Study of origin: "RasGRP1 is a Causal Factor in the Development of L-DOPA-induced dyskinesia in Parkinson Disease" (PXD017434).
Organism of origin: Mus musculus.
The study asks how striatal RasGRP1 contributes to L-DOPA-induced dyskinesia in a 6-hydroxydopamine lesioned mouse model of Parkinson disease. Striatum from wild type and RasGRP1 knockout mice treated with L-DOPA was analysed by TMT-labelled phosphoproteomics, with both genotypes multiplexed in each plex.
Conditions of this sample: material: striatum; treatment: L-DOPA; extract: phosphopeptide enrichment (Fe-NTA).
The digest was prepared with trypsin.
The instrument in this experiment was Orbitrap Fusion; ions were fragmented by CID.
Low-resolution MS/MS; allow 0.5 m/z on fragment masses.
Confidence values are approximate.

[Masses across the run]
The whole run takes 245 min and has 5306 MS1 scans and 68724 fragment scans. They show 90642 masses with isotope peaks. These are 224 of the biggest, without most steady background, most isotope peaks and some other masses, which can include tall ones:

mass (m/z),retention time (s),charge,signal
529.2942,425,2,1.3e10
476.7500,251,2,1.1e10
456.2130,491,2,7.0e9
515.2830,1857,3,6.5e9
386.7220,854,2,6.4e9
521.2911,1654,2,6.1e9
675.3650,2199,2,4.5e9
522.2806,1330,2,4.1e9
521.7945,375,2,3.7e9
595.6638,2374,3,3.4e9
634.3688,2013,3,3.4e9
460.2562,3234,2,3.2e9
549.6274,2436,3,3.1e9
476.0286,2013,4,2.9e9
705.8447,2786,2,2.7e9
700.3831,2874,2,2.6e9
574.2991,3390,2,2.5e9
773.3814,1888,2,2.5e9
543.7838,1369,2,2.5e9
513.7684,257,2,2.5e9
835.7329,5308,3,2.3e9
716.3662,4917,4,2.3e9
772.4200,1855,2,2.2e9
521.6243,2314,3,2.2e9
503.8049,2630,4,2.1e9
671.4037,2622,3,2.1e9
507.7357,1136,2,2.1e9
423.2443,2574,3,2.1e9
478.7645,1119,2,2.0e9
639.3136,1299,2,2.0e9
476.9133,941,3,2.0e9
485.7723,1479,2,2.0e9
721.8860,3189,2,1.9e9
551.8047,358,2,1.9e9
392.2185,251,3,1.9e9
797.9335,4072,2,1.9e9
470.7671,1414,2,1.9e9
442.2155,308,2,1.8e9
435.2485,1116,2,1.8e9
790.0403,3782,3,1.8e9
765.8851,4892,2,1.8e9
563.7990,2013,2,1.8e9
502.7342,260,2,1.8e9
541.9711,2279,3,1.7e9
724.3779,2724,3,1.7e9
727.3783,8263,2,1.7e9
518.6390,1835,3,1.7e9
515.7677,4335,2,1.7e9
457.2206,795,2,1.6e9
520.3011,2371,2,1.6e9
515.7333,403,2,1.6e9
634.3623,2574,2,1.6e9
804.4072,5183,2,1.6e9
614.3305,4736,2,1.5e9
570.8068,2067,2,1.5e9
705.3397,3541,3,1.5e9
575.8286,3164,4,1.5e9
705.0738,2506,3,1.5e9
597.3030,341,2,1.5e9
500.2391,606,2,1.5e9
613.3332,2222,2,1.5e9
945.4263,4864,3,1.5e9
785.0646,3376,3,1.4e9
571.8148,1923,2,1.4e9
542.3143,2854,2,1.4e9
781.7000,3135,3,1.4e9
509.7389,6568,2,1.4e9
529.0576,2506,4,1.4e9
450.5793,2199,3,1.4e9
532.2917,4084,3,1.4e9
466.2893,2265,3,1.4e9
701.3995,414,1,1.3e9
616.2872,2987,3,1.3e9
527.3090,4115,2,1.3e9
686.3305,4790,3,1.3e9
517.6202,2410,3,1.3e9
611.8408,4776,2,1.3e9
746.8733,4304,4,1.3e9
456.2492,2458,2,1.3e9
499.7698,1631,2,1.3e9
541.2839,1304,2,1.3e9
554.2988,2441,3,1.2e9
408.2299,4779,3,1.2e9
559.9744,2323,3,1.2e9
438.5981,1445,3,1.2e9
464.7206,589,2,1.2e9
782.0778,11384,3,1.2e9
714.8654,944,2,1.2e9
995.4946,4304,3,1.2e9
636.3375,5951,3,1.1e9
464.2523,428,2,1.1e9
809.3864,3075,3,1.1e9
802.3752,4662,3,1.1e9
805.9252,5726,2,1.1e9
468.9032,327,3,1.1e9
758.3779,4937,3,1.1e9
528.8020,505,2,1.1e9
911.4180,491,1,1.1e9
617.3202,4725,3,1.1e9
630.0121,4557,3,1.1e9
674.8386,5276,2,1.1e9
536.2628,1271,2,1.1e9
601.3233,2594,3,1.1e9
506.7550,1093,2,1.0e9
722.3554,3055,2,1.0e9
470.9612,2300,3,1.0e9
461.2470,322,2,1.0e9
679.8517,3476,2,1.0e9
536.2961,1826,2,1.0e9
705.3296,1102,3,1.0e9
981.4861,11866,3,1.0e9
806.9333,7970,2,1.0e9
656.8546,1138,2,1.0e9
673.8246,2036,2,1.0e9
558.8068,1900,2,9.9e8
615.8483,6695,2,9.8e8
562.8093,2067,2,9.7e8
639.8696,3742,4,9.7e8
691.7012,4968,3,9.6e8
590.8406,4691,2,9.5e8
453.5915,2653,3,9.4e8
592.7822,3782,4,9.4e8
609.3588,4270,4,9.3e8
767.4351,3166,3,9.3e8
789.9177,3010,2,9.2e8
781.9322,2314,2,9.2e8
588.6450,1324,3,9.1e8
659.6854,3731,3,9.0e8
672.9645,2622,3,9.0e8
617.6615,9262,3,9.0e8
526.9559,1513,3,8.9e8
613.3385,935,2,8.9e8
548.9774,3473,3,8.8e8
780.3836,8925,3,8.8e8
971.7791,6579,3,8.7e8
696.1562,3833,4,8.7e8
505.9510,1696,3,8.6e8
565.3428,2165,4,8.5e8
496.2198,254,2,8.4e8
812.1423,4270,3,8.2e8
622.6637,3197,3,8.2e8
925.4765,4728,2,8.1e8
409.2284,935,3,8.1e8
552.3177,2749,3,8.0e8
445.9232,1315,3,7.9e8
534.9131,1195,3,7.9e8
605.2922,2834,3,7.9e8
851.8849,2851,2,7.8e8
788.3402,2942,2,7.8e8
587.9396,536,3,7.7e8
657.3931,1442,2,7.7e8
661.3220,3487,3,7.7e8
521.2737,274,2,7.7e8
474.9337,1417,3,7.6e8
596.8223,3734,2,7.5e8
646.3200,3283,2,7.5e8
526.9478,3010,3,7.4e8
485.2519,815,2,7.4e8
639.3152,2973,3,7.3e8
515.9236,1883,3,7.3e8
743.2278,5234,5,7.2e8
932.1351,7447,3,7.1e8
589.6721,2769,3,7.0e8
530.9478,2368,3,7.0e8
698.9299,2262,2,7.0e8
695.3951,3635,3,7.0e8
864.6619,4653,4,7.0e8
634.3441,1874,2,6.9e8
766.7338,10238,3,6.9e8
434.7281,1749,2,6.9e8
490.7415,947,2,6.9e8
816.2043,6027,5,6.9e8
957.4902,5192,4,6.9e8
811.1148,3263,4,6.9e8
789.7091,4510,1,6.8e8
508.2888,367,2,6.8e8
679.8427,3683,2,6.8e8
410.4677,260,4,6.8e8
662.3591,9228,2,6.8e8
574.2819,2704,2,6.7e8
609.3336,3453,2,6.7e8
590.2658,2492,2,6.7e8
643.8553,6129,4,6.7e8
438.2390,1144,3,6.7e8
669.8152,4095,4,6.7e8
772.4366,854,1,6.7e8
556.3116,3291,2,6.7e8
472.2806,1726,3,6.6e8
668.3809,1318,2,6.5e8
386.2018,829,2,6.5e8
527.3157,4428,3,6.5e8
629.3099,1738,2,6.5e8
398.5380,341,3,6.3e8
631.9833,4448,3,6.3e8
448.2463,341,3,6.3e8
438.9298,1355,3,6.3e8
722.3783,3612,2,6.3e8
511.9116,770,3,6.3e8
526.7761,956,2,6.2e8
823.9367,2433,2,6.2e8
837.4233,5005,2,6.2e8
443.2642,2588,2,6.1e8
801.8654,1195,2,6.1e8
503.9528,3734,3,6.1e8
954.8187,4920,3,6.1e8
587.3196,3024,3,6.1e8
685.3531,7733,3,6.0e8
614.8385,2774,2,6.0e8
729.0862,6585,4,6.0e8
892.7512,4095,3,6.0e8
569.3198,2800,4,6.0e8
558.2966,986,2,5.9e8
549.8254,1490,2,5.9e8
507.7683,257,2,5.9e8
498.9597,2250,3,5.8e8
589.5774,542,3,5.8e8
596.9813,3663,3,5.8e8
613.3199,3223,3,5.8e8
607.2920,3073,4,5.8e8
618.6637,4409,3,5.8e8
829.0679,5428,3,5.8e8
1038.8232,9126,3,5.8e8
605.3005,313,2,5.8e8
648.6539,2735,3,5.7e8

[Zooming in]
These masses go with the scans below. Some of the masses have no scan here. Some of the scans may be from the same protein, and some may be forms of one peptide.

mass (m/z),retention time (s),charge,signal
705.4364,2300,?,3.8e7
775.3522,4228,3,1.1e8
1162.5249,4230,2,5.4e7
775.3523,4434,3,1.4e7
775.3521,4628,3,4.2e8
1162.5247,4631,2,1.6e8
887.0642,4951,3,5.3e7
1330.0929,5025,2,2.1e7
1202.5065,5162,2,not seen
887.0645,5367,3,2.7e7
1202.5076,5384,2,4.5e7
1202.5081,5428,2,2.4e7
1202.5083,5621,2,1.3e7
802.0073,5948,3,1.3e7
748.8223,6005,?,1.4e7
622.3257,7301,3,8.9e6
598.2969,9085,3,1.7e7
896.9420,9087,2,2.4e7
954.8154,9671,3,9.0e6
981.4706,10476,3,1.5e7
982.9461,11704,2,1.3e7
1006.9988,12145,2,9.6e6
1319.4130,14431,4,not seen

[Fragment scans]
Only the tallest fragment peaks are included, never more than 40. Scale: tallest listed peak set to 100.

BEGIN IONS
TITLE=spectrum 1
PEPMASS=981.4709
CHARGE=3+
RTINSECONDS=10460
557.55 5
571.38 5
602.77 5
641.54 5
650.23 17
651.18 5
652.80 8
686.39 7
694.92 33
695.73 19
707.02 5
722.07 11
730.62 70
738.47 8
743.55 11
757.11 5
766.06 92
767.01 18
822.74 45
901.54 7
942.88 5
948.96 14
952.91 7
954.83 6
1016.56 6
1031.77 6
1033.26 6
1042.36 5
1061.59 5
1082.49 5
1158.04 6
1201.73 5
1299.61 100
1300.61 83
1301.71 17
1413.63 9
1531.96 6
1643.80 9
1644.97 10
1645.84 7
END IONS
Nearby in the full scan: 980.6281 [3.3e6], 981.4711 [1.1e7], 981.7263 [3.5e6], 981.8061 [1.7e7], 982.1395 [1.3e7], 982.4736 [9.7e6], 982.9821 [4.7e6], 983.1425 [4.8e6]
Proposed sequence: [TMT6plex]-EPTSVSDSENIAAIPS[Phospho]PVTS[Phospho]PVLSR
Confidence in the match: 60%
Next best: [TMT6plex]-EPTSVSDSENIAAIPS[Phospho]PVTSPVLS[Phospho]R (10%); [TMT6plex]-EPTSVSDSENIAAIPSPVT[Phospho]S[Phospho]PVLSR (10%); [TMT6plex]-EPTSVSDSENIAAIPSPVTS[Phospho]PVLS[Phospho]R (5%); other (15%)
The peaks do not settle the modification site.
From: Phospholipase DDHD1 (Ddhd1, Q80YA3)
Ions assigned for the first candidate: 571.38 (y5) | 738.47 (y6) | 1299.61 (y11) | 650.23 (y11++) | 707.02 (y12++) | 557.55 (b3) | 743.55 (b5) | 694.92 (b11++) | 730.62 (b12++) | 766.06 (b13++) | 1643.80 (b14) | 822.74 (b14++) | 1201.73 (y11-H3PO4) | 757.11 (b13-H2O++) | 948.96 (p-H3PO4+++) | 1300.61 (y11 isotope) | 1644.97 (b14 isotope)

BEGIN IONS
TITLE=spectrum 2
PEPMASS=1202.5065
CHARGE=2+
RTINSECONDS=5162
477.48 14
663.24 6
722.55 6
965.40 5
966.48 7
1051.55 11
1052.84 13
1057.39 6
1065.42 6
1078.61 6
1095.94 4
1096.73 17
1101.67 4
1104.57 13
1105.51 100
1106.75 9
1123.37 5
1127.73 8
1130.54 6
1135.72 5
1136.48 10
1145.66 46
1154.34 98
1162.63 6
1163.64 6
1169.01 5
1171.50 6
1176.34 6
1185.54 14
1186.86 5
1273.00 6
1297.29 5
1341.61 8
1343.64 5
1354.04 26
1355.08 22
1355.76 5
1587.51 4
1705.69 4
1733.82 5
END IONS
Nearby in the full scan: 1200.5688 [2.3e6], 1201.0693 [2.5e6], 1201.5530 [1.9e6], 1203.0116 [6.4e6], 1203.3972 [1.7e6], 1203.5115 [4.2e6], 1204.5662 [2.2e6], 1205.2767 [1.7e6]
Proposed sequence: [TMT6plex]-ES[Phospho]SES[Phospho]TNTTIEDEDTK[TMT6plex]
Confidence in the match: 10%
Next best: [TMT6plex]-ESS[Phospho]ES[Phospho]TNTTIEDEDTK[TMT6plex] (10%); [TMT6plex]-ES[Phospho]S[Phospho]ESTNTTIEDEDTK[TMT6plex] (10%); [TMT6plex]-ES[Phospho]SESTNTT[Phospho]IEDEDTK[TMT6plex] (5%); other (65%)
The peaks do not settle the modification site.
From: Calcium/calmodulin-dependent protein kinase type II subunit alpha (Camk2a, P11798), if the peptide is right
Ions assigned for the first candidate: 477.48 (y2) | 965.40 (y6) | 1078.61 (y7) | 1162.63 (y8-NH3) | 1341.61 (b10-H3PO4)

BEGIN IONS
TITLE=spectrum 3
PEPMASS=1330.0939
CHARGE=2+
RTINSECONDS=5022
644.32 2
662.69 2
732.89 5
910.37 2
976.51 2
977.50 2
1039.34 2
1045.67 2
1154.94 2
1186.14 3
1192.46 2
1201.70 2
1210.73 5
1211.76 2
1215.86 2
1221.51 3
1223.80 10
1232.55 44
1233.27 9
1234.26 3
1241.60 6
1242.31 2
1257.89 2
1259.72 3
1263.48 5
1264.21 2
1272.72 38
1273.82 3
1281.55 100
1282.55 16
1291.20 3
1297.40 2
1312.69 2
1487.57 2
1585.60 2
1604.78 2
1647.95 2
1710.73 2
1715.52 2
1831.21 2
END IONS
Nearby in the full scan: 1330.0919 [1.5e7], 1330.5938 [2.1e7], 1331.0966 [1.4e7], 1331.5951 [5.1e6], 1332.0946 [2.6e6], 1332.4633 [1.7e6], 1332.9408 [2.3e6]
Proposed sequence: none found

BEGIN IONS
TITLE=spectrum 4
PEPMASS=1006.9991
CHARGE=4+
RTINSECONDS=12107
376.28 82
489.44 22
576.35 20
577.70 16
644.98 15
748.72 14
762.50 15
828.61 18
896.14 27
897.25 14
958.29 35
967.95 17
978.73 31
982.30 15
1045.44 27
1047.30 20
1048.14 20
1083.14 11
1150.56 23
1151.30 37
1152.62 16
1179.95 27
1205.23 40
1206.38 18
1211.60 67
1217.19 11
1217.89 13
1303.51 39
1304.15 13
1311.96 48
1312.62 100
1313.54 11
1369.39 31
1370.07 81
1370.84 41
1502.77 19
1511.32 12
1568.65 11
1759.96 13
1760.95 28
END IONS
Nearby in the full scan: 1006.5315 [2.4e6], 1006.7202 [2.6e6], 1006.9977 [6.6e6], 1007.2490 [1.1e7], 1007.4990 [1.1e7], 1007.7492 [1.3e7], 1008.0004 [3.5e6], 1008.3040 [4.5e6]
Proposed sequence: [TMT6plex]-YLELPPRPS[Phospho]PESSESDWETLDPSVLEDASLK[TMT6plex]
Confidence in the match: 45%
Next best: [TMT6plex]-YLELPPRPSPES[Phospho]SESDWETLDPSVLEDASLK[TMT6plex] (15%); [TMT6plex]-YLELPPRPSPESS[Phospho]ESDWETLDPSVLEDASLK[TMT6plex] (15%); [TMT6plex]-YLELPPRPSPESSES[Phospho]DWETLDPSVLEDASLK[TMT6plex] (5%); other (20%)
The peaks do not settle the modification site.
From: Late secretory pathway protein AVL9 homolog (Avl9, Q80U56)
Ions assigned for the first candidate: 376.28 (y1) | 489.44 (y2) | 576.35 (y3) | 762.50 (y5) | 1211.60 (y30+++) | 1047.30 (b16++) | 1205.23 (b18++) | 1311.96 (b20++) | 1370.07 (b21++) | 1511.32 (b24++) | 1759.96 (b29-H2O++) | 1303.51 (b20-H2O++ or b20-NH3++)

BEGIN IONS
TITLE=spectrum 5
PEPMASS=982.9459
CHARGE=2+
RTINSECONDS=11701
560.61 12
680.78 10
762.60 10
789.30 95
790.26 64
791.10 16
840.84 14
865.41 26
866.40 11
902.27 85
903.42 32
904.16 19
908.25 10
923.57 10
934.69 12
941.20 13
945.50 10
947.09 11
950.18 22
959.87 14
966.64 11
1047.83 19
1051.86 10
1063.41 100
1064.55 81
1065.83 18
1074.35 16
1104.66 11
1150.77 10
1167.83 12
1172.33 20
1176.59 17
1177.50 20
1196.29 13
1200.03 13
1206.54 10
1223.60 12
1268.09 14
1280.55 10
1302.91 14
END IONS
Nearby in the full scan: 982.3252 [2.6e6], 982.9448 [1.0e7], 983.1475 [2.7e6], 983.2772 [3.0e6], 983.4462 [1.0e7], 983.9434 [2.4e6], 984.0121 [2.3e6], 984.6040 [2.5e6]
Proposed sequence: [Acetyl]-MQEMNLLPTPES[Phospho]PVTR
Confidence in the match: 80%
Next best: other (20%)
From: 26S proteasome regulatory subunit 6A (Psmc3, O88685), if the peptide is right
Ions assigned: 865.41 (y7) | 1063.41 (y9) | 1176.59 (y10) | 789.30 (b6) | 902.27 (b7) | 866.40 (y7 isotope) | 903.42 (b7 isotope) | 1064.55 (y9 isotope)

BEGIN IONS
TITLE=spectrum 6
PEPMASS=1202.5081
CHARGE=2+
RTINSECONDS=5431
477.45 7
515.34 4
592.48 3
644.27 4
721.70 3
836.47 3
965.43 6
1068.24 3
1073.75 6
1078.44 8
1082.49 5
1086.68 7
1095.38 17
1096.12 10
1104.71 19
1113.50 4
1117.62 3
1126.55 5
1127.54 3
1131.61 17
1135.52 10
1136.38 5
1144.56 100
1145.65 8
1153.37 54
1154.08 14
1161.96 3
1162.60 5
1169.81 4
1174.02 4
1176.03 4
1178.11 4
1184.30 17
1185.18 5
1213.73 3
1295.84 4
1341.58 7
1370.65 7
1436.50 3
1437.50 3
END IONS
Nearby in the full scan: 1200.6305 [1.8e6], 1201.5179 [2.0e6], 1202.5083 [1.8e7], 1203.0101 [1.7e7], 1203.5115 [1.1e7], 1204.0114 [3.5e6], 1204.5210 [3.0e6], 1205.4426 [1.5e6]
Proposed sequence: [TMT6plex]-ESS[Phospho]ES[Phospho]TNTTIEDEDTK[TMT6plex]
Confidence in the match: 15%
Next best: [TMT6plex]-ESS[Phospho]ESTNTT[Phospho]IEDEDTK[TMT6plex] (15%); [TMT6plex]-ES[Phospho]SES[Phospho]TNTTIEDEDTK[TMT6plex] (10%); [TMT6plex]-ES[Phospho]SESTNTT[Phospho]IEDEDTK[TMT6plex] (10%); other (50%)
The peaks do not settle the modification site.
From: Calcium/calmodulin-dependent protein kinase type II subunit alpha (Camk2a, P11798), if the peptide is right
Ions assigned for the first candidate: 477.45 (y2) | 592.48 (y3) | 836.47 (y5) | 965.43 (y6) | 1078.44 (y7) | 1162.60 (y8-NH3) | 515.34 (b3-H3PO4) | 644.27 (b4-H3PO4) | 1341.58 (b10-H3PO4) | 1096.12 (a7) | 1153.37 (p-H3PO4++)

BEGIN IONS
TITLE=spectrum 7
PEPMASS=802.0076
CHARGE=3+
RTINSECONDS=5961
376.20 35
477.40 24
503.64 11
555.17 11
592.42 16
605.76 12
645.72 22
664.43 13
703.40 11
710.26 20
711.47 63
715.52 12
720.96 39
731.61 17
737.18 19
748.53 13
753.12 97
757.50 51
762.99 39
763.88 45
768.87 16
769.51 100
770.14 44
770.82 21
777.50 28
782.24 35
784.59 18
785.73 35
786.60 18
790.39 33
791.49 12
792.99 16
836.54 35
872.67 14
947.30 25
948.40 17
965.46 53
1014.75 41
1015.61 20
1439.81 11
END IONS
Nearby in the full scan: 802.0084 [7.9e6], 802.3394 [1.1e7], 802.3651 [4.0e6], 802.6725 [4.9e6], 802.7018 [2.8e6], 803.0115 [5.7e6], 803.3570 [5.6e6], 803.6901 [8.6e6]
Proposed sequence: [TMT6plex]-ES[Phospho]S[Phospho]ESTNTTIEDEDTK[TMT6plex]
Confidence in the match: 10%
Next best: [TMT6plex]-ESS[Phospho]ESTNT[Phospho]TIEDEDTK[TMT6plex] (10%); [TMT6plex]-ESS[Phospho]ES[Phospho]TNTTIEDEDTK[TMT6plex] (10%); [TMT6plex]-ES[Phospho]SESTNT[Phospho]TIEDEDTK[TMT6plex] (10%); other (60%)
The peaks do not settle the modification site.
From: Calcium/calmodulin-dependent protein kinase type II subunit alpha (Camk2a, P11798), if the peptide is right
Ions assigned for the first candidate: 376.20 (y1) | 477.40 (y2) | 592.42 (y3) | 836.54 (y5) | 965.46 (y6) | 748.53 (y11++) | 1014.75 (b15++) | 703.40 (y4-H2O) | 947.30 (y6-H2O) | 711.47 (b10-H2O++) | 769.51 (p-H3PO4+++) | 948.40 (y6-H2O isotope)

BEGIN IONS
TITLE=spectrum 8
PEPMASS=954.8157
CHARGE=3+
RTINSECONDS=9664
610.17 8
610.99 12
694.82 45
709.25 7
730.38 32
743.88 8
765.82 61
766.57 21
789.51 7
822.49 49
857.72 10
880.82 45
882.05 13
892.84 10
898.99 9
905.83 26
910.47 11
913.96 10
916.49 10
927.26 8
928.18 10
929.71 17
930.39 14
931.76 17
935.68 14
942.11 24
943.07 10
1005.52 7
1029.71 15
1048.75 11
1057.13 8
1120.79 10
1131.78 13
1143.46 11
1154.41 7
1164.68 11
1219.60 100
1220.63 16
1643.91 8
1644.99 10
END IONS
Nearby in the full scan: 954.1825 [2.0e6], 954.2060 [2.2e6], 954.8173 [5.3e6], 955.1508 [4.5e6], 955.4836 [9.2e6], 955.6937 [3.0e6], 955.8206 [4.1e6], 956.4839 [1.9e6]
Proposed sequence: [TMT6plex]-EPTSVSDSENIAAIPSPVTS[Phospho]PVLSR
Confidence in the match: 40%
Next best: [TMT6plex]-EPTSVSDSENIAAIPS[Phospho]PVTSPVLSR (10%); [TMT6plex]-EPTSVSDSENIAAIPSPVTSPVLS[Phospho]R (5%); other (45%)
The peaks do not settle the modification site.
From: Phospholipase DDHD1 (Ddhd1, Q80YA3), if the peptide is right
Ions assigned for the first candidate: 1219.60 (y11) | 694.82 (b11++) | 730.38 (b12++) | 765.82 (b13++) | 1643.91 (b14) | 822.49 (b14++) | 910.47 (y18-H3PO4++) | 927.26 (b7-H2O) | 1143.46 (b9-H2O) | 1220.63 (y11 isotope)

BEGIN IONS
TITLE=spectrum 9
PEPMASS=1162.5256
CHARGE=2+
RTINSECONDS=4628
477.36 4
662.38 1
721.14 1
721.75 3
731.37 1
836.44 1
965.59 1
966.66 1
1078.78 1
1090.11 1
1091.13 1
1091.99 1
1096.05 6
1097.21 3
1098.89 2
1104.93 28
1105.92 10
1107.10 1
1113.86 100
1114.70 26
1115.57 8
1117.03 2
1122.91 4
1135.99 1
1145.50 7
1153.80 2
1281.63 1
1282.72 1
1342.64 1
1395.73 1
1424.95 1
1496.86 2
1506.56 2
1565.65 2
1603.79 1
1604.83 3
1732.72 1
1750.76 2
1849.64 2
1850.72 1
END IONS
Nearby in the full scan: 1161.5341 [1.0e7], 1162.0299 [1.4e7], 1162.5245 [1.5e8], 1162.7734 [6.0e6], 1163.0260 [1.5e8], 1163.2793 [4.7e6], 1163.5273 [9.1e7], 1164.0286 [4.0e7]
Proposed sequence: [TMT6plex]-ESSES[Phospho]TNTTIEDEDTK[TMT6plex]
Confidence in the match: 45%
Next best: [TMT6plex]-ESSEST[Phospho]NTTIEDEDTK[TMT6plex] (25%); [TMT6plex]-ESSESTNT[Phospho]TIEDEDTK[TMT6plex] (15%); other (15%)
The peaks do not settle the modification site.
From: Calcium/calmodulin-dependent protein kinase type II subunit alpha (Camk2a, P11798)
Ions assigned for the first candidate: 477.36 (y2) | 1145.50 (b8) | 731.37 (b5-H3PO4) | 1113.86 (p-H3PO4++)

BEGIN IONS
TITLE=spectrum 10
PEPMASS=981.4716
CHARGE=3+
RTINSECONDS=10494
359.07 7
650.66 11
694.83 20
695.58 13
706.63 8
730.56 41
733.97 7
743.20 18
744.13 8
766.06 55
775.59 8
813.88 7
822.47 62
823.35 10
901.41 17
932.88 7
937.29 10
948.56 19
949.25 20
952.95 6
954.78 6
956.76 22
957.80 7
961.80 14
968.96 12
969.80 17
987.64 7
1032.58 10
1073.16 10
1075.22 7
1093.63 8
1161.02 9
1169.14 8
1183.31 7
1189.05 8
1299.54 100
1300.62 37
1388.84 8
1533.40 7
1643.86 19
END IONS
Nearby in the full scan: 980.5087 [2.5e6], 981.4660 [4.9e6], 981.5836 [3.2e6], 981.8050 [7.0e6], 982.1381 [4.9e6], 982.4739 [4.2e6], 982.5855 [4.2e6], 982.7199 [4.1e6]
Proposed sequence: [TMT6plex]-EPTSVSDSENIAAIPS[Phospho]PVTS[Phospho]PVLSR
Confidence in the match: 40%
Next best: [TMT6plex]-EPTSVSDSENIAAIPSPVTS[Phospho]PVLS[Phospho]R (20%); [TMT6plex]-EPTSVSDSENIAAIPS[Phospho]PVTSPVLS[Phospho]R (10%); [TMT6plex]-EPTSVSDSENIAAIPSPVT[Phospho]S[Phospho]PVLSR (10%); other (20%)
The peaks do not settle the modification site.
From: Phospholipase DDHD1 (Ddhd1, Q80YA3), if the peptide is right
Ions assigned for the first candidate: 1299.54 (y11) | 650.66 (y11++) | 706.63 (y12++) | 359.07 (b1) | 743.20 (b5) | 1032.58 (b8) | 1388.84 (b11) | 694.83 (b11++) | 730.56 (b12++) | 766.06 (b13++) | 1643.86 (b14) | 822.47 (b14++) | 949.25 (p-H3PO4+++) | 744.13 (b5 isotope) | 1300.62 (y11 isotope)

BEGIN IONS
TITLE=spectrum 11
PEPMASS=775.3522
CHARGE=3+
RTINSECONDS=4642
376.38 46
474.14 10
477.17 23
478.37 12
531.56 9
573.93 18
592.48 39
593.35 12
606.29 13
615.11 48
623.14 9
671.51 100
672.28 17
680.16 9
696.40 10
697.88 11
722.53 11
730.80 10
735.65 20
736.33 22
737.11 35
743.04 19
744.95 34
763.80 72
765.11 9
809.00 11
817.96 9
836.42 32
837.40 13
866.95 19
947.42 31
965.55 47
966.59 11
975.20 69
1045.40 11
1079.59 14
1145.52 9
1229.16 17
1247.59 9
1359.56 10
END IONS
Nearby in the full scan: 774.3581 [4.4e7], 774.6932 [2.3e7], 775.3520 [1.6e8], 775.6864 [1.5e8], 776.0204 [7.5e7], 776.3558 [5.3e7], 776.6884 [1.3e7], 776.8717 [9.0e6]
Proposed sequence: [TMT6plex]-ESS[Phospho]ESTNTTIEDEDTK[TMT6plex]
Confidence in the match: 30%
Next best: [TMT6plex]-ES[Phospho]SESTNTTIEDEDTK[TMT6plex] (25%); [TMT6plex]-ESSES[Phospho]TNTTIEDEDTK[TMT6plex] (20%); [TMT6plex]-ESSEST[Phospho]NTTIEDEDTK[TMT6plex] (10%); other (15%)
The peaks do not settle the modification site.
From: Calcium/calmodulin-dependent protein kinase type II subunit alpha (Camk2a, P11798)
Ions assigned for the first candidate: 376.38 (y1) | 592.48 (y3) | 836.42 (y5) | 965.55 (y6) | 697.88 (y10++) | 1145.52 (b8) | 1359.56 (b10) | 744.95 (b11++) | 866.95 (b13++) | 975.20 (b15++) | 615.11 (b9-H2O++) | 671.51 (b10-H2O++) | 817.96 (b13-H3PO4++) | 743.04 (p-H3PO4+++) | 593.35 (y3 isotope) | 837.40 (y5 isotope) | 966.59 (y6 isotope)

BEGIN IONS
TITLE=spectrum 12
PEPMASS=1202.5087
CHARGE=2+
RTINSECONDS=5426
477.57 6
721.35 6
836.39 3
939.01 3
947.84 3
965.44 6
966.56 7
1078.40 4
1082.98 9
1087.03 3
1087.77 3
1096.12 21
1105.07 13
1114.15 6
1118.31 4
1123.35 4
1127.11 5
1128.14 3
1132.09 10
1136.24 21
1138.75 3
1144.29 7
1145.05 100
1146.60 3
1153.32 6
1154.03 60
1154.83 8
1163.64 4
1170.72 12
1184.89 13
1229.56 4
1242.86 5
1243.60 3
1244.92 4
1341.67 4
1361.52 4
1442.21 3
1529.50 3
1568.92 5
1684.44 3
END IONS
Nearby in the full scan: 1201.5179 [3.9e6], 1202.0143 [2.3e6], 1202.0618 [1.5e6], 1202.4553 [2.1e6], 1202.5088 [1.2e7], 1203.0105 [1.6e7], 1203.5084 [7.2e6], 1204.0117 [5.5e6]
Proposed sequence: [TMT6plex]-ESSES[Phospho]TNT[Phospho]TIEDEDTK[TMT6plex]
Confidence in the match: 10%
Next best: [TMT6plex]-ES[Phospho]SES[Phospho]TNTTIEDEDTK[TMT6plex] (5%); [TMT6plex]-ESS[Phospho]ES[Phospho]TNTTIEDEDTK[TMT6plex] (5%); [TMT6plex]-ESS[Phospho]ESTNT[Phospho]TIEDEDTK[TMT6plex] (5%); other (75%)
The peaks do not settle the modification site.
From: Calcium/calmodulin-dependent protein kinase type II subunit alpha (Camk2a, P11798), if the peptide is right
Ions assigned for the first candidate: 721.35 (y4) | 836.39 (y5) | 965.44 (y6) | 1078.40 (y7) | 1341.67 (b10-H3PO4)

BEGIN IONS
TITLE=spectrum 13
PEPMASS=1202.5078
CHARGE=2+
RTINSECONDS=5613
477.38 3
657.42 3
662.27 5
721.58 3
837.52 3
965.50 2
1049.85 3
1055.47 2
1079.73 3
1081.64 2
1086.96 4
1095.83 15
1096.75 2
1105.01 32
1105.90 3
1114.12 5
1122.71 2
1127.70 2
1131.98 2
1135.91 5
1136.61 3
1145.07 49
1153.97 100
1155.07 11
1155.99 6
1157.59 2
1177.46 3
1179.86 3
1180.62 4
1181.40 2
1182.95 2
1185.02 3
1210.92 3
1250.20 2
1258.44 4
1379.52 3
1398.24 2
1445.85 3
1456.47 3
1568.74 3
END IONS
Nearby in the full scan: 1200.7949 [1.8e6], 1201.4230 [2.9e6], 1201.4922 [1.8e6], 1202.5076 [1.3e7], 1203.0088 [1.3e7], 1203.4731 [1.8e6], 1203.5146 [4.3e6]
Proposed sequence: [TMT6plex]-ESSES[Phospho]TNT[Phospho]TIEDEDTK[TMT6plex]
Confidence in the match: 25%
Next best: [TMT6plex]-ESSES[Phospho]T[Phospho]NTTIEDEDTK[TMT6plex] (20%); [TMT6plex]-ESSEST[Phospho]NT[Phospho]TIEDEDTK[TMT6plex] (15%); other (40%)
The peaks do not settle the modification site.
From: Calcium/calmodulin-dependent protein kinase type II subunit alpha (Camk2a, P11798), if the peptide is right
Ions assigned for the first candidate: 477.38 (y2) | 721.58 (y4) | 965.50 (y6) | 1179.86 (y8) | 662.27 (b4) | 1568.74 (b11) | 1127.70 (b8-H3PO4) | 1153.97 (p-H3PO4++)

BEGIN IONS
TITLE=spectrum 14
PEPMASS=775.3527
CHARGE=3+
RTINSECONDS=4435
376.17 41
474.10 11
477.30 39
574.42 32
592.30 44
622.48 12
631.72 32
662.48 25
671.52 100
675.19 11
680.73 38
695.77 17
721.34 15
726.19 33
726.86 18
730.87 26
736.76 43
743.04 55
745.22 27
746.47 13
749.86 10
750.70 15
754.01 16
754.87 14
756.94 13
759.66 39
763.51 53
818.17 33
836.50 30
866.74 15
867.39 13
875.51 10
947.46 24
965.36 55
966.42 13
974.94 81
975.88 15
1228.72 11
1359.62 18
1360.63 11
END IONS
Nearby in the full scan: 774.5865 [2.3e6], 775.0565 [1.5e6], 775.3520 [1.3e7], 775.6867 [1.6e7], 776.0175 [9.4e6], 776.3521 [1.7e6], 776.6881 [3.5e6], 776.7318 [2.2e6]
Proposed sequence: [TMT6plex]-ESSES[Phospho]TNTTIEDEDTK[TMT6plex]
Confidence in the match: 30%
Next best: [TMT6plex]-ESSEST[Phospho]NTTIEDEDTK[TMT6plex] (25%); [TMT6plex]-ESS[Phospho]ESTNTTIEDEDTK[TMT6plex] (15%); [TMT6plex]-ESSESTNT[Phospho]TIEDEDTK[TMT6plex] (15%); other (15%)
The peaks do not settle the modification site.
From: Calcium/calmodulin-dependent protein kinase type II subunit alpha (Camk2a, P11798), if the peptide is right
Ions assigned for the first candidate: 376.17 (y1) | 477.30 (y2) | 592.30 (y3) | 721.34 (y4) | 836.50 (y5) | 965.36 (y6) | 662.48 (b4) | 1359.62 (b10) | 680.73 (b10++) | 745.22 (b11++) | 866.74 (b13++) | 974.94 (b15++) | 947.46 (y6-H2O) | 671.52 (b10-H2O++) | 695.77 (b11-H3PO4++) | 818.17 (b13-H3PO4++) | 875.51 (b14-H3PO4++) | 631.72 (b10-H3PO4++ or y9-H2O++) | 743.04 (p-H3PO4+++) | 966.42 (y6 isotope) | 1360.63 (b10 isotope)

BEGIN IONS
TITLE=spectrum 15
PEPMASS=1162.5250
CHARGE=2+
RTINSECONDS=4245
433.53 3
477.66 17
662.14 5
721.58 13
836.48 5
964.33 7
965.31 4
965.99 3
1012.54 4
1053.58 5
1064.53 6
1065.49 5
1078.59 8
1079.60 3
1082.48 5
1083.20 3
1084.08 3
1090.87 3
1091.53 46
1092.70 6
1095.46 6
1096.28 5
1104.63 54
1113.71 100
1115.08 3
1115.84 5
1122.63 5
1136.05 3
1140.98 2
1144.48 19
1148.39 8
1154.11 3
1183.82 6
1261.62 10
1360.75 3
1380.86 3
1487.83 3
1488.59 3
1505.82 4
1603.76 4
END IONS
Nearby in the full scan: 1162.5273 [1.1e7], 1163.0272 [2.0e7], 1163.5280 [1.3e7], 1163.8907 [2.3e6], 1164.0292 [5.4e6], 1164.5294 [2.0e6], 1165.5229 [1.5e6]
Proposed sequence: [TMT6plex]-ESSESTNTT[Phospho]IEDEDTK[TMT6plex]
Confidence in the match: 95%
From: Calcium/calmodulin-dependent protein kinase type II subunit alpha (Camk2a, P11798)
Ions assigned: 477.66 (y2) | 721.58 (y4) | 836.48 (y5) | 1078.59 (y7) | 1360.75 (y9) | 964.33 (b7) | 1603.76 (b12) | 1148.39 (b9-H3PO4) | 1261.62 (b10-H3PO4) | 1505.82 (b12-H3PO4) | 1113.71 (p-H3PO4++) | 1079.60 (y7 isotope)

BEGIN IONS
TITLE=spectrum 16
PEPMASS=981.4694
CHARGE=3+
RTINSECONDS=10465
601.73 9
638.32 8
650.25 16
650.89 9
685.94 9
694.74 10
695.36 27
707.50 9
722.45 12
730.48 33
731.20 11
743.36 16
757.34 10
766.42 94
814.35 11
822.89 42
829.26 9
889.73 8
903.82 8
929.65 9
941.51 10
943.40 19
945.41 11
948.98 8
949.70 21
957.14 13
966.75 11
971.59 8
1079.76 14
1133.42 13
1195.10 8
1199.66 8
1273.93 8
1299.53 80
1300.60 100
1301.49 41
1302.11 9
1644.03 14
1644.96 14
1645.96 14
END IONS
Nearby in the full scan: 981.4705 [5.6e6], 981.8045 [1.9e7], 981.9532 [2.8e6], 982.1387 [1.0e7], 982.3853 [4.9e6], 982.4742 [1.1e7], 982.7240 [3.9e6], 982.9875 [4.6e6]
Proposed sequence: [TMT6plex]-EPTSVSDSENIAAIPS[Phospho]PVTS[Phospho]PVLSR
Confidence in the match: 25%
Next best: [TMT6plex]-EPTSVSDSENIAAIPS[Phospho]PVTSPVLS[Phospho]R (15%); [TMT6plex]-EPTSVSDSENIAAIPSPVTS[Phospho]PVLS[Phospho]R (10%); other (50%)
The peaks do not settle the modification site.
From: Phospholipase DDHD1 (Ddhd1, Q80YA3), if the peptide is right
Ions assigned for the first candidate: 1299.53 (y11) | 650.25 (y11++) | 743.36 (b5) | 945.41 (b7) | 638.32 (b10++) | 730.48 (b12++) | 1644.03 (b14) | 822.89 (b14++) | 1195.10 (y23-H3PO4++) | 1133.42 (a9) | 601.73 (y10++ or y11-H3PO4++) | 948.98 (p-H3PO4+++) | 1644.96 (b14 isotope)

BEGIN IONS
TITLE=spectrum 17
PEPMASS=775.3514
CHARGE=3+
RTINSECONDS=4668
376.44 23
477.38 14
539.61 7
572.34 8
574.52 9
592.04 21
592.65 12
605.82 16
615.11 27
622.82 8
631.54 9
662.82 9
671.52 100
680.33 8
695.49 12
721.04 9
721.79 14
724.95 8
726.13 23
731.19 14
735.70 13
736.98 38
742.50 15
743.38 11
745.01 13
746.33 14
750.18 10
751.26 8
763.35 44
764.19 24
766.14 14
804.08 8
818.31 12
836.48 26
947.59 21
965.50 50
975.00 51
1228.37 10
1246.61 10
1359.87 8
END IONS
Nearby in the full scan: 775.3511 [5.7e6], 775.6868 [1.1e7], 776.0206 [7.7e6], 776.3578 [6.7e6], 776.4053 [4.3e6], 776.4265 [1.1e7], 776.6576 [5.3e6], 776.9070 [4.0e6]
Proposed sequence: [TMT6plex]-ES[Phospho]SESTNTTIEDEDTK[TMT6plex]
Confidence in the match: 35%
Next best: [TMT6plex]-ESS[Phospho]ESTNTTIEDEDTK[TMT6plex] (25%); [TMT6plex]-ESSES[Phospho]TNTTIEDEDTK[TMT6plex] (20%); [TMT6plex]-ESSEST[Phospho]NTTIEDEDTK[TMT6plex] (15%)
The peaks do not settle the modification site.
From: Calcium/calmodulin-dependent protein kinase type II subunit alpha (Camk2a, P11798)
Ions assigned for the first candidate: 376.44 (y1) | 477.38 (y2) | 592.65 (y3) | 836.48 (y5) | 965.50 (y6) | 539.61 (y7++) | 742.50 (b4) | 1246.61 (b9) | 1359.87 (b10) | 680.33 (b10++) | 745.01 (b11++) | 975.00 (b15++) | 574.52 (y3-H2O) | 947.59 (y6-H2O) | 615.11 (b9-H2O++) | 631.54 (b10-H3PO4++) | 671.52 (b10-H2O++)

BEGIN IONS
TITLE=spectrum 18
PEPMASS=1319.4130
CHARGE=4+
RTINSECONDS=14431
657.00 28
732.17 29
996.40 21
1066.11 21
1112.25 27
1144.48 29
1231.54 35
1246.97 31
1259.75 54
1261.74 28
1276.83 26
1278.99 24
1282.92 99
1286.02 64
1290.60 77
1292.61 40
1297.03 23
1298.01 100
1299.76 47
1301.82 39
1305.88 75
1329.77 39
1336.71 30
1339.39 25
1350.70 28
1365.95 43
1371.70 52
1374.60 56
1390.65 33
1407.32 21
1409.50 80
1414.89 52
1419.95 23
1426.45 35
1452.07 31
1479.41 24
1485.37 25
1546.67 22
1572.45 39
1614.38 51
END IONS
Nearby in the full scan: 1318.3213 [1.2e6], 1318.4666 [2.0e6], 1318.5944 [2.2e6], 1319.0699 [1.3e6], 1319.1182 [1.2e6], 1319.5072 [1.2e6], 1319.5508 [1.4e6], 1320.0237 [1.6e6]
Proposed sequence: no confident match

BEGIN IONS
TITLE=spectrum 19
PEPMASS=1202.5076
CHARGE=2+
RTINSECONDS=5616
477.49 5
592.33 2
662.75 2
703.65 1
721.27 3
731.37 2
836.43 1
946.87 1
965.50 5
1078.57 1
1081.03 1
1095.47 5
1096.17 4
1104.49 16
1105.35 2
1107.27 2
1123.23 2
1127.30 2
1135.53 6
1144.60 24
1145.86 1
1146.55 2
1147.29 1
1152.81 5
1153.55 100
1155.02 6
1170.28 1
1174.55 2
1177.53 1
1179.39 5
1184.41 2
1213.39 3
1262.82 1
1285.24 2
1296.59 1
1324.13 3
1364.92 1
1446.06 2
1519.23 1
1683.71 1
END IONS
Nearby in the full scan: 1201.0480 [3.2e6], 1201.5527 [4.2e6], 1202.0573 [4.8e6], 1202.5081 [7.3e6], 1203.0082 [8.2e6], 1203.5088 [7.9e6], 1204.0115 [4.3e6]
Proposed sequence: [TMT6plex]-ESSES[Phospho]TNT[Phospho]TIEDEDTK[TMT6plex]
Confidence in the match: 35%
Next best: [TMT6plex]-ESSES[Phospho]T[Phospho]NTTIEDEDTK[TMT6plex] (15%); [TMT6plex]-ESS[Phospho]ESTNT[Phospho]TIEDEDTK[TMT6plex] (10%); [TMT6plex]-ES[Phospho]SESTNT[Phospho]TIEDEDTK[TMT6plex] (10%); other (30%)
The peaks do not settle the modification site.
From: Calcium/calmodulin-dependent protein kinase type II subunit alpha (Camk2a, P11798), if the peptide is right
Ions assigned for the first candidate: 477.49 (y2) | 592.33 (y3) | 721.27 (y4) | 836.43 (y5) | 965.50 (y6) | 1078.57 (y7) | 1179.39 (y8) | 731.37 (b5-H3PO4) | 1153.55 (p-H3PO4++)

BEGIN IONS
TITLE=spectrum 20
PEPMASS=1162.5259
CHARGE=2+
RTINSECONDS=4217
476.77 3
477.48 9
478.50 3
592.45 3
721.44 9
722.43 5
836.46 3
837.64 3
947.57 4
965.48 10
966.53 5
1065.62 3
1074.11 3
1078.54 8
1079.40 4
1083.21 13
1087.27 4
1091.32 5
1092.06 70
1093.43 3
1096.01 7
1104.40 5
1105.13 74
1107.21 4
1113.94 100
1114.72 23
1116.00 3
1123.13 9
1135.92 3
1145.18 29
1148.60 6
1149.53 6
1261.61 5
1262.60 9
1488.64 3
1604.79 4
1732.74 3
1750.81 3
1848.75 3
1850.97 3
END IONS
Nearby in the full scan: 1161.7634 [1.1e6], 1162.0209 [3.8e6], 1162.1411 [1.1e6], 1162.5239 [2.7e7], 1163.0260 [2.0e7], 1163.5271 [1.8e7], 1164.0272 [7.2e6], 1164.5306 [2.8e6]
Proposed sequence: [TMT6plex]-ESSESTNTT[Phospho]IEDEDTK[TMT6plex]
Confidence in the match: 40%
Next best: [TMT6plex]-ESSES[Phospho]TNTTIEDEDTK[TMT6plex] (15%); [TMT6plex]-ESS[Phospho]ESTNTTIEDEDTK[TMT6plex] (15%); [TMT6plex]-ES[Phospho]SESTNTTIEDEDTK[TMT6plex] (10%); other (20%)
The peaks do not settle the modification site.
From: Calcium/calmodulin-dependent protein kinase type II subunit alpha (Camk2a, P11798)
Ions assigned for the first candidate: 477.48 (y2) | 592.45 (y3) | 721.44 (y4) | 836.46 (y5) | 965.48 (y6) | 1078.54 (y7) | 1065.62 (b8) | 1488.64 (b11) | 1732.74 (b13) | 1262.60 (y9-H3PO4) | 1148.60 (b9-H3PO4) | 1261.61 (b10-H3PO4) | 1850.97 (b15-H3PO4) | 1113.94 (p-H3PO4++) | 478.50 (y2 isotope) | 722.43 (y4 isotope) | 966.53 (y6 isotope) | 1079.40 (y7 isotope)

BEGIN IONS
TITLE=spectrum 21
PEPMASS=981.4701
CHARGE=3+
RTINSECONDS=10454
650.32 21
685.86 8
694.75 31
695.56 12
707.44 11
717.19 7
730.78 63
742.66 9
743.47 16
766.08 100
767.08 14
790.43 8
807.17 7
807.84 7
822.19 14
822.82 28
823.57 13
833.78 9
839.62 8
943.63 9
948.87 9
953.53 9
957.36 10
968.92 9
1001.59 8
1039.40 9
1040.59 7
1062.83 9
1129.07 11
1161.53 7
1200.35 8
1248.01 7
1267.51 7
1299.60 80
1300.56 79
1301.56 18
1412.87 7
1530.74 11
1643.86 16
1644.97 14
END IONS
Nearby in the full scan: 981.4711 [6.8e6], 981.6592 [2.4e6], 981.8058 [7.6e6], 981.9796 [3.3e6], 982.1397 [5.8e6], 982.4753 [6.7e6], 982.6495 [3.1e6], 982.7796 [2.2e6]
Proposed sequence: [TMT6plex]-EPTSVSDSENIAAIPS[Phospho]PVTS[Phospho]PVLSR
Confidence in the match: 40%
Next best: [TMT6plex]-EPTSVSDSENIAAIPSPVTS[Phospho]PVLS[Phospho]R (20%); [TMT6plex]-EPTSVSDSENIAAIPS[Phospho]PVTSPVLS[Phospho]R (15%); [TMT6plex]-EPTSVSDSENIAAIPSPVT[Phospho]S[Phospho]PVLSR (5%); other (20%)
The peaks do not settle the modification site.
From: Phospholipase DDHD1 (Ddhd1, Q80YA3), if the peptide is right
Ions assigned for the first candidate: 839.62 (y7) | 1299.60 (y11) | 650.32 (y11++) | 1412.87 (y12) | 742.66 (y13++) | 743.47 (b5) | 1161.53 (b9) | 694.75 (b11++) | 730.78 (b12++) | 1530.74 (b13) | 766.08 (b13++) | 1643.86 (b14) | 822.82 (b14++) | 948.87 (p-H3PO4+++) | 1300.56 (y11 isotope) | 1644.97 (b14 isotope)

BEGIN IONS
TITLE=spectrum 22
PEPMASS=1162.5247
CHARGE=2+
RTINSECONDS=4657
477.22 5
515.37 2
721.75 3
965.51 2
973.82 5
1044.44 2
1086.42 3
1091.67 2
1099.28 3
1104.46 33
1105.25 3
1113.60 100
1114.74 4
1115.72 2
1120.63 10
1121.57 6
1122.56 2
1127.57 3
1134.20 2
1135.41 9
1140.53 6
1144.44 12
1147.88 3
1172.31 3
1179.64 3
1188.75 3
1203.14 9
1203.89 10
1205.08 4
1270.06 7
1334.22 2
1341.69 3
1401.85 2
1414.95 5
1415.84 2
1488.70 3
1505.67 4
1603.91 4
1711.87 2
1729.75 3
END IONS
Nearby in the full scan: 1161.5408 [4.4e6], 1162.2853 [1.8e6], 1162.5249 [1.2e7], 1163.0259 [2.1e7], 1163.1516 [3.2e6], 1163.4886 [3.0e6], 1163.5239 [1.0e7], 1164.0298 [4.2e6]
Proposed sequence: [TMT6plex]-ESS[Phospho]ESTNTTIEDEDTK[TMT6plex]
Confidence in the match: 40%
Next best: [TMT6plex]-ES[Phospho]SESTNTTIEDEDTK[TMT6plex] (30%); [TMT6plex]-ESSES[Phospho]TNTTIEDEDTK[TMT6plex] (15%); [TMT6plex]-ESSEST[Phospho]NTTIEDEDTK[TMT6plex] (5%)
The peaks do not settle the modification site.
From: Calcium/calmodulin-dependent protein kinase type II subunit alpha (Camk2a, P11798)
Ions assigned for the first candidate: 477.22 (y2) | 965.51 (y6) | 1179.64 (y8) | 1711.87 (y13) | 1044.44 (b7) | 1488.70 (b11) | 1603.91 (b12) | 515.37 (b3-H3PO4) | 1127.57 (b8-H2O) | 1341.69 (b10-H2O) | 1505.67 (b12-H3PO4) | 1113.60 (p-H3PO4++)

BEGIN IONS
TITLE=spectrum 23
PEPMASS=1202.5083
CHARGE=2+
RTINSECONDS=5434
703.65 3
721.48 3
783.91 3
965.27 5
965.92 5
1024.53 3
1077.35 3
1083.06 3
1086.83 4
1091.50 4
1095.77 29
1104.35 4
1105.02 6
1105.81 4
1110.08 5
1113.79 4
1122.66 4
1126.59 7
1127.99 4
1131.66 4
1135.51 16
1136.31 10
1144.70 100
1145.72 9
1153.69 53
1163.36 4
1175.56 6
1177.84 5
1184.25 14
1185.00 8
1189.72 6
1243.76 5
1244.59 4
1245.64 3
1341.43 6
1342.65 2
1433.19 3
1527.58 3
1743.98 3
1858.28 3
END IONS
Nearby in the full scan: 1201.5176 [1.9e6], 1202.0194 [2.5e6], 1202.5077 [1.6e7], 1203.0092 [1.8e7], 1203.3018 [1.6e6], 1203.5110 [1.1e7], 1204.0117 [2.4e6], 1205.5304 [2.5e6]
Proposed sequence: [TMT6plex]-ESSES[Phospho]TNTT[Phospho]IEDEDTK[TMT6plex]
Confidence in the match: 10%
Next best: [TMT6plex]-ESSESTNT[Phospho]T[Phospho]IEDEDTK[TMT6plex] (10%); [TMT6plex]-ESS[Phospho]ESTNTT[Phospho]IEDEDTK[TMT6plex] (10%); [TMT6plex]-ES[Phospho]SESTNTT[Phospho]IEDEDTK[TMT6plex] (10%); other (60%)
The peaks do not settle the modification site.
From: Calcium/calmodulin-dependent protein kinase type II subunit alpha (Camk2a, P11798), if the peptide is right
Ions assigned for the first candidate: 721.48 (y4) | 703.65 (y4-H2O) | 1153.69 (p-H3PO4++)

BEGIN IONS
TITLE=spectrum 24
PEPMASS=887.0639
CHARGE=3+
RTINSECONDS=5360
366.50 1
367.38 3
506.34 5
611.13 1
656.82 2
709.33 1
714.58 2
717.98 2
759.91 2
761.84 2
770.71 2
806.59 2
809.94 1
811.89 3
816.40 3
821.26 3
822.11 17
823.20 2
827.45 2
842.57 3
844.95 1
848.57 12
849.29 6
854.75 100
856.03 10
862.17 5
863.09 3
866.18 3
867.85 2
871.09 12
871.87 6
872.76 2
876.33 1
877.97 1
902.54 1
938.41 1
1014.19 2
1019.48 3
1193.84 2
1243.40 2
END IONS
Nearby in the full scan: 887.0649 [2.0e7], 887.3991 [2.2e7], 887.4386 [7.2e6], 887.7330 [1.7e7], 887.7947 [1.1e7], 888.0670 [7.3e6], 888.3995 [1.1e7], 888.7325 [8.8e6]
Proposed sequence: [TMT6plex]-ESS[Phospho]ESTNT[Phospho]TIEDEDTK[TMT6plex]VR
Confidence in the match: 10%
Next best: [TMT6plex]-ES[Phospho]SESTNT[Phospho]TIEDEDTK[TMT6plex]VR (10%); [TMT6plex]-ESSES[Phospho]TNT[Phospho]TIEDEDTK[TMT6plex]VR (10%); [TMT6plex]-ES[Phospho]S[Phospho]ESTNTTIEDEDTK[TMT6plex]VR (5%); other (65%)
The peaks do not settle the modification site.
From: Calcium/calmodulin-dependent protein kinase type II subunit alpha (Camk2a, P11798), if the peptide is right
Ions assigned for the first candidate: 842.57 (b12++) | 1243.40 (b17++) | 714.58 (y4-H2O) | 816.40 (y12-H3PO4++) | 854.75 (p-H3PO4+++)

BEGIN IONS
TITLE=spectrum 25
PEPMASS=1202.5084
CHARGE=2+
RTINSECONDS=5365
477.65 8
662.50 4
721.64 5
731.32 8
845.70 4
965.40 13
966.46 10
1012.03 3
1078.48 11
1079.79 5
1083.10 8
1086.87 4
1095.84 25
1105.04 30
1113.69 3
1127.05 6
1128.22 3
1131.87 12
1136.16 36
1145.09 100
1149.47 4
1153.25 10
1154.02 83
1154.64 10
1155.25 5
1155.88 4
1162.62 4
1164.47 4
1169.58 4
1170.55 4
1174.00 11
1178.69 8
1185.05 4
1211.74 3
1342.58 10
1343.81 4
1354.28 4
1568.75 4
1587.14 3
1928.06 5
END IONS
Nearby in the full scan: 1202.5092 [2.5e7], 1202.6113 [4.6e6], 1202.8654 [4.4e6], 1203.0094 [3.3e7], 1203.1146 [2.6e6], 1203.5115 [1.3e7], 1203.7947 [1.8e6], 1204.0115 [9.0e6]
Proposed sequence: [TMT6plex]-ESSES[Phospho]TNT[Phospho]TIEDEDTK[TMT6plex]
Confidence in the match: 20%
Next best: [TMT6plex]-ESSES[Phospho]TNTT[Phospho]IEDEDTK[TMT6plex] (20%); [TMT6plex]-ESSES[Phospho]T[Phospho]NTTIEDEDTK[TMT6plex] (10%); [TMT6plex]-ESSEST[Phospho]NT[Phospho]TIEDEDTK[TMT6plex] (10%); other (40%)
The peaks do not settle the modification site.
From: Calcium/calmodulin-dependent protein kinase type II subunit alpha (Camk2a, P11798), if the peptide is right
Ions assigned for the first candidate: 477.65 (y2) | 721.64 (y4) | 965.40 (y6) | 1078.48 (y7) | 662.50 (b4) | 1568.75 (b11) | 1928.06 (b14) | 731.32 (b5-H3PO4) | 1154.02 (p-H3PO4++) | 966.46 (y6 isotope)

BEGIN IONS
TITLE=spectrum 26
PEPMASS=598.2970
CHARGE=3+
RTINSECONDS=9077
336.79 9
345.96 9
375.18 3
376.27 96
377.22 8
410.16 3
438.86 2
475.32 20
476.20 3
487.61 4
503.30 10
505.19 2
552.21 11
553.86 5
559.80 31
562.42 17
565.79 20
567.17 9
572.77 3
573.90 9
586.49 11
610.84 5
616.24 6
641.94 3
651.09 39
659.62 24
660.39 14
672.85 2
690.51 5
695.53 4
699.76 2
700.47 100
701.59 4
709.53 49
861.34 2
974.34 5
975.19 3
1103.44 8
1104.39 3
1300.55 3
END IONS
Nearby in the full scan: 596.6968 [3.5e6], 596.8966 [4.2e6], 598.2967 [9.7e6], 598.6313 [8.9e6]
Proposed sequence: [TMT6plex]-SDFS[Phospho]DLEQSVK[TMT6plex]
Confidence in the match: 85%
Next best: [TMT6plex]-S[Phospho]DFSDLEQSVK[TMT6plex] (15%)
The peaks do not settle the modification site.
From: Semaphorin-4D (Sema4d, O09126)
Ions assigned for the first candidate: 376.27 (y1) | 475.32 (y2) | 562.42 (y3) | 690.51 (y4) | 345.96 (y4++) | 410.16 (y5++) | 861.34 (b5) | 974.34 (b6) | 487.61 (b6++) | 1103.44 (b7) | 552.21 (b7++) | 616.24 (b8++) | 659.62 (b9++) | 709.53 (b10++) | 438.86 (b6-H3PO4++) | 503.30 (b7-H3PO4++) | 567.17 (b8-H3PO4++) | 1300.55 (b9-H2O) | 610.84 (b9-H3PO4++) | 651.09 (b9-H2O++) | 700.47 (b10-H2O++) | 565.79 (p-H3PO4+++) | 377.22 (y1 isotope) | 476.20 (y2 isotope) | 975.19 (b6 isotope) | 1104.39 (b7 isotope)

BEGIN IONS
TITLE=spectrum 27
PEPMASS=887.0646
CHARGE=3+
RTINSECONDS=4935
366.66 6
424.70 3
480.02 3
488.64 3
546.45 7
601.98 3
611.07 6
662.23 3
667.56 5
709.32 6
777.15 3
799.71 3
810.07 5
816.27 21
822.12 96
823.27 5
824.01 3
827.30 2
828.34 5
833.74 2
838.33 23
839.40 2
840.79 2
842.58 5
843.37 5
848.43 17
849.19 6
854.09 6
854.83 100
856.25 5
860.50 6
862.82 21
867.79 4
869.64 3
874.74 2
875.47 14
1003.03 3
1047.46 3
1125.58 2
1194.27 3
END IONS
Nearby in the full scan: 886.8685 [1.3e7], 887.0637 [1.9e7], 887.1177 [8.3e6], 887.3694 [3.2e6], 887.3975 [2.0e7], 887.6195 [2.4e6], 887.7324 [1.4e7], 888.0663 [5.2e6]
Proposed sequence: [TMT6plex]-ESSESTNT[Phospho]T[Phospho]IEDEDTK[TMT6plex]VR
Confidence in the match: 30%
Next best: [TMT6plex]-ESSES[Phospho]TNTT[Phospho]IEDEDTK[TMT6plex]VR (20%); [TMT6plex]-ESSEST[Phospho]NTT[Phospho]IEDEDTK[TMT6plex]VR (10%); other (40%)
The peaks do not settle the modification site.
From: Calcium/calmodulin-dependent protein kinase type II subunit alpha (Camk2a, P11798), if the peptide is right
Ions assigned for the first candidate: 546.45 (y7++) | 667.56 (y9++) | 848.43 (y11++) | 662.23 (b4) | 1047.46 (b8-H3PO4) | 1194.27 (b17-H3PO4++) | 854.83 (p-H3PO4+++)

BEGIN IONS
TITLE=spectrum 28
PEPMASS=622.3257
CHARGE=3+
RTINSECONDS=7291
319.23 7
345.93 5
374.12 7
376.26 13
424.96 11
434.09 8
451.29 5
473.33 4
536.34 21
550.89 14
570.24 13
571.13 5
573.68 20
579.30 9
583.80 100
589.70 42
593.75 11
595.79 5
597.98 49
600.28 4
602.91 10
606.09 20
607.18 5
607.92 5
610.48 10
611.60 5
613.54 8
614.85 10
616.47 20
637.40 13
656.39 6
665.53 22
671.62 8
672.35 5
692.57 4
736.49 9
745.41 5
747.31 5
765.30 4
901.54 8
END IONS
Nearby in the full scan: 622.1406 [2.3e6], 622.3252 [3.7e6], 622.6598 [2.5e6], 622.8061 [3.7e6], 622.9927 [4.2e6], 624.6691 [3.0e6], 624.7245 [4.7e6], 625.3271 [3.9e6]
Proposed sequence: [TMT6plex]-IIYGGS[Phospho]VTGATC[Carbamidomethyl]K[TMT6plex]
Confidence in the match: 80%
Next best: [TMT6plex]-IIYGGSVT[Phospho]GATC[Carbamidomethyl]K[TMT6plex] (10%); [TMT6plex]-IIY[Phospho]GGSVTGATC[Carbamidomethyl]K[TMT6plex] (5%)
The peaks do not settle the modification site.
From: Triosephosphate isomerase (Tpi1, P17751)
Ions assigned for the first candidate: 376.26 (y1) | 536.34 (y2) | 637.40 (y3) | 319.23 (y3++) | 765.30 (y5) | 434.09 (y6++) | 550.89 (b8++) | 579.30 (b9++) | 665.53 (b11++) | 745.41 (b12++) | 424.96 (y6-H2O++) | 901.54 (b7-H3PO4) | 570.24 (b9-H2O++) | 606.09 (b10-H2O++) | 736.49 (b12-H2O++) | 614.85 (b10++ or y10-H2O++) | 589.70 (p-H3PO4+++)

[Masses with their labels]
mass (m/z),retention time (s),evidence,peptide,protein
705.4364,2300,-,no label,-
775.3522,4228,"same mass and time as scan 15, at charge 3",[TMT6plex]-ESSESTNTT[Phospho]IEDEDTK[TMT6plex],Camk2a
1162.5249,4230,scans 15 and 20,[TMT6plex]-ESSESTNTT[Phospho]IEDEDTK[TMT6plex],Camk2a
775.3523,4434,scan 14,[TMT6plex]-ESSES[Phospho]TNTTIEDEDTK[TMT6plex] (only a guess),"Camk2a, if the peptide is right"
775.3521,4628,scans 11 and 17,[TMT6plex]-ES[Phospho]SESTNTTIEDEDTK[TMT6plex] (site uncertain),Camk2a
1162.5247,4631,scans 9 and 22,[TMT6plex]-ESSES[Phospho]TNTTIEDEDTK[TMT6plex] (site uncertain),Camk2a
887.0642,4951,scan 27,[TMT6plex]-ESSESTNT[Phospho]T[Phospho]IEDEDTK[TMT6plex]VR (only a guess),"Camk2a, if the peptide is right"
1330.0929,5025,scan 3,no label,-
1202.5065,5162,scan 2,[TMT6plex]-ES[Phospho]SES[Phospho]TNTTIEDEDTK[TMT6plex] (only a guess),"Camk2a, if the peptide is right"
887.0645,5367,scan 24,[TMT6plex]-ESS[Phospho]ESTNT[Phospho]TIEDEDTK[TMT6plex]VR (only a guess),"Camk2a, if the peptide is right"
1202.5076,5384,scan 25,[TMT6plex]-ESSES[Phospho]TNT[Phospho]TIEDEDTK[TMT6plex] (only a guess),"Camk2a, if the peptide is right"
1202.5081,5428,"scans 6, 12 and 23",[TMT6plex]-ESS[Phospho]ES[Phospho]TNTTIEDEDTK[TMT6plex] (only a guess),"Camk2a, if the peptide is right"
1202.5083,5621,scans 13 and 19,[TMT6plex]-ESSES[Phospho]TNT[Phospho]TIEDEDTK[TMT6plex] (only a guess),"Camk2a, if the peptide is right"
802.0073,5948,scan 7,[TMT6plex]-ES[Phospho]S[Phospho]ESTNTTIEDEDTK[TMT6plex] (only a guess),"Camk2a, if the peptide is right"
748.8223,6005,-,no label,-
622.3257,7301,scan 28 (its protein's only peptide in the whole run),[TMT6plex]-IIYGGS[Phospho]VTGATC[Carbamidomethyl]K[TMT6plex] (site uncertain),Tpi1 (rests on one peptide)
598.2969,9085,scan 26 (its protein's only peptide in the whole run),[TMT6plex]-SDFS[Phospho]DLEQSVK[TMT6plex] (site uncertain),Sema4d (rests on one peptide)
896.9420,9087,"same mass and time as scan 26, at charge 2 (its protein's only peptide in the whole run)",[TMT6plex]-SDFS[Phospho]DLEQSVK[TMT6plex] (site uncertain),Sema4d (rests on one peptide)
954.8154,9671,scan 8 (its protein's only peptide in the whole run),[TMT6plex]-EPTSVSDSENIAAIPSPVTS[Phospho]PVLSR (only a guess),"Ddhd1, if the peptide is right (rests on one peptide)"
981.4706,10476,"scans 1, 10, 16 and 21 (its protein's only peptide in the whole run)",[TMT6plex]-EPTSVSDSENIAAIPS[Phospho]PVTS[Phospho]PVLSR (site uncertain),Ddhd1 (rests on one peptide)
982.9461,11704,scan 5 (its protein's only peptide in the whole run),[Acetyl]-MQEMNLLPTPES[Phospho]PVTR (uncertain),"Psmc3, if the peptide is right (rests on one peptide)"
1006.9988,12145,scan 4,[TMT6plex]-YLELPPRPS[Phospho]PESSESDWETLDPSVLEDASLK[TMT6plex] (site uncertain),Avl9
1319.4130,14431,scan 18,no label,-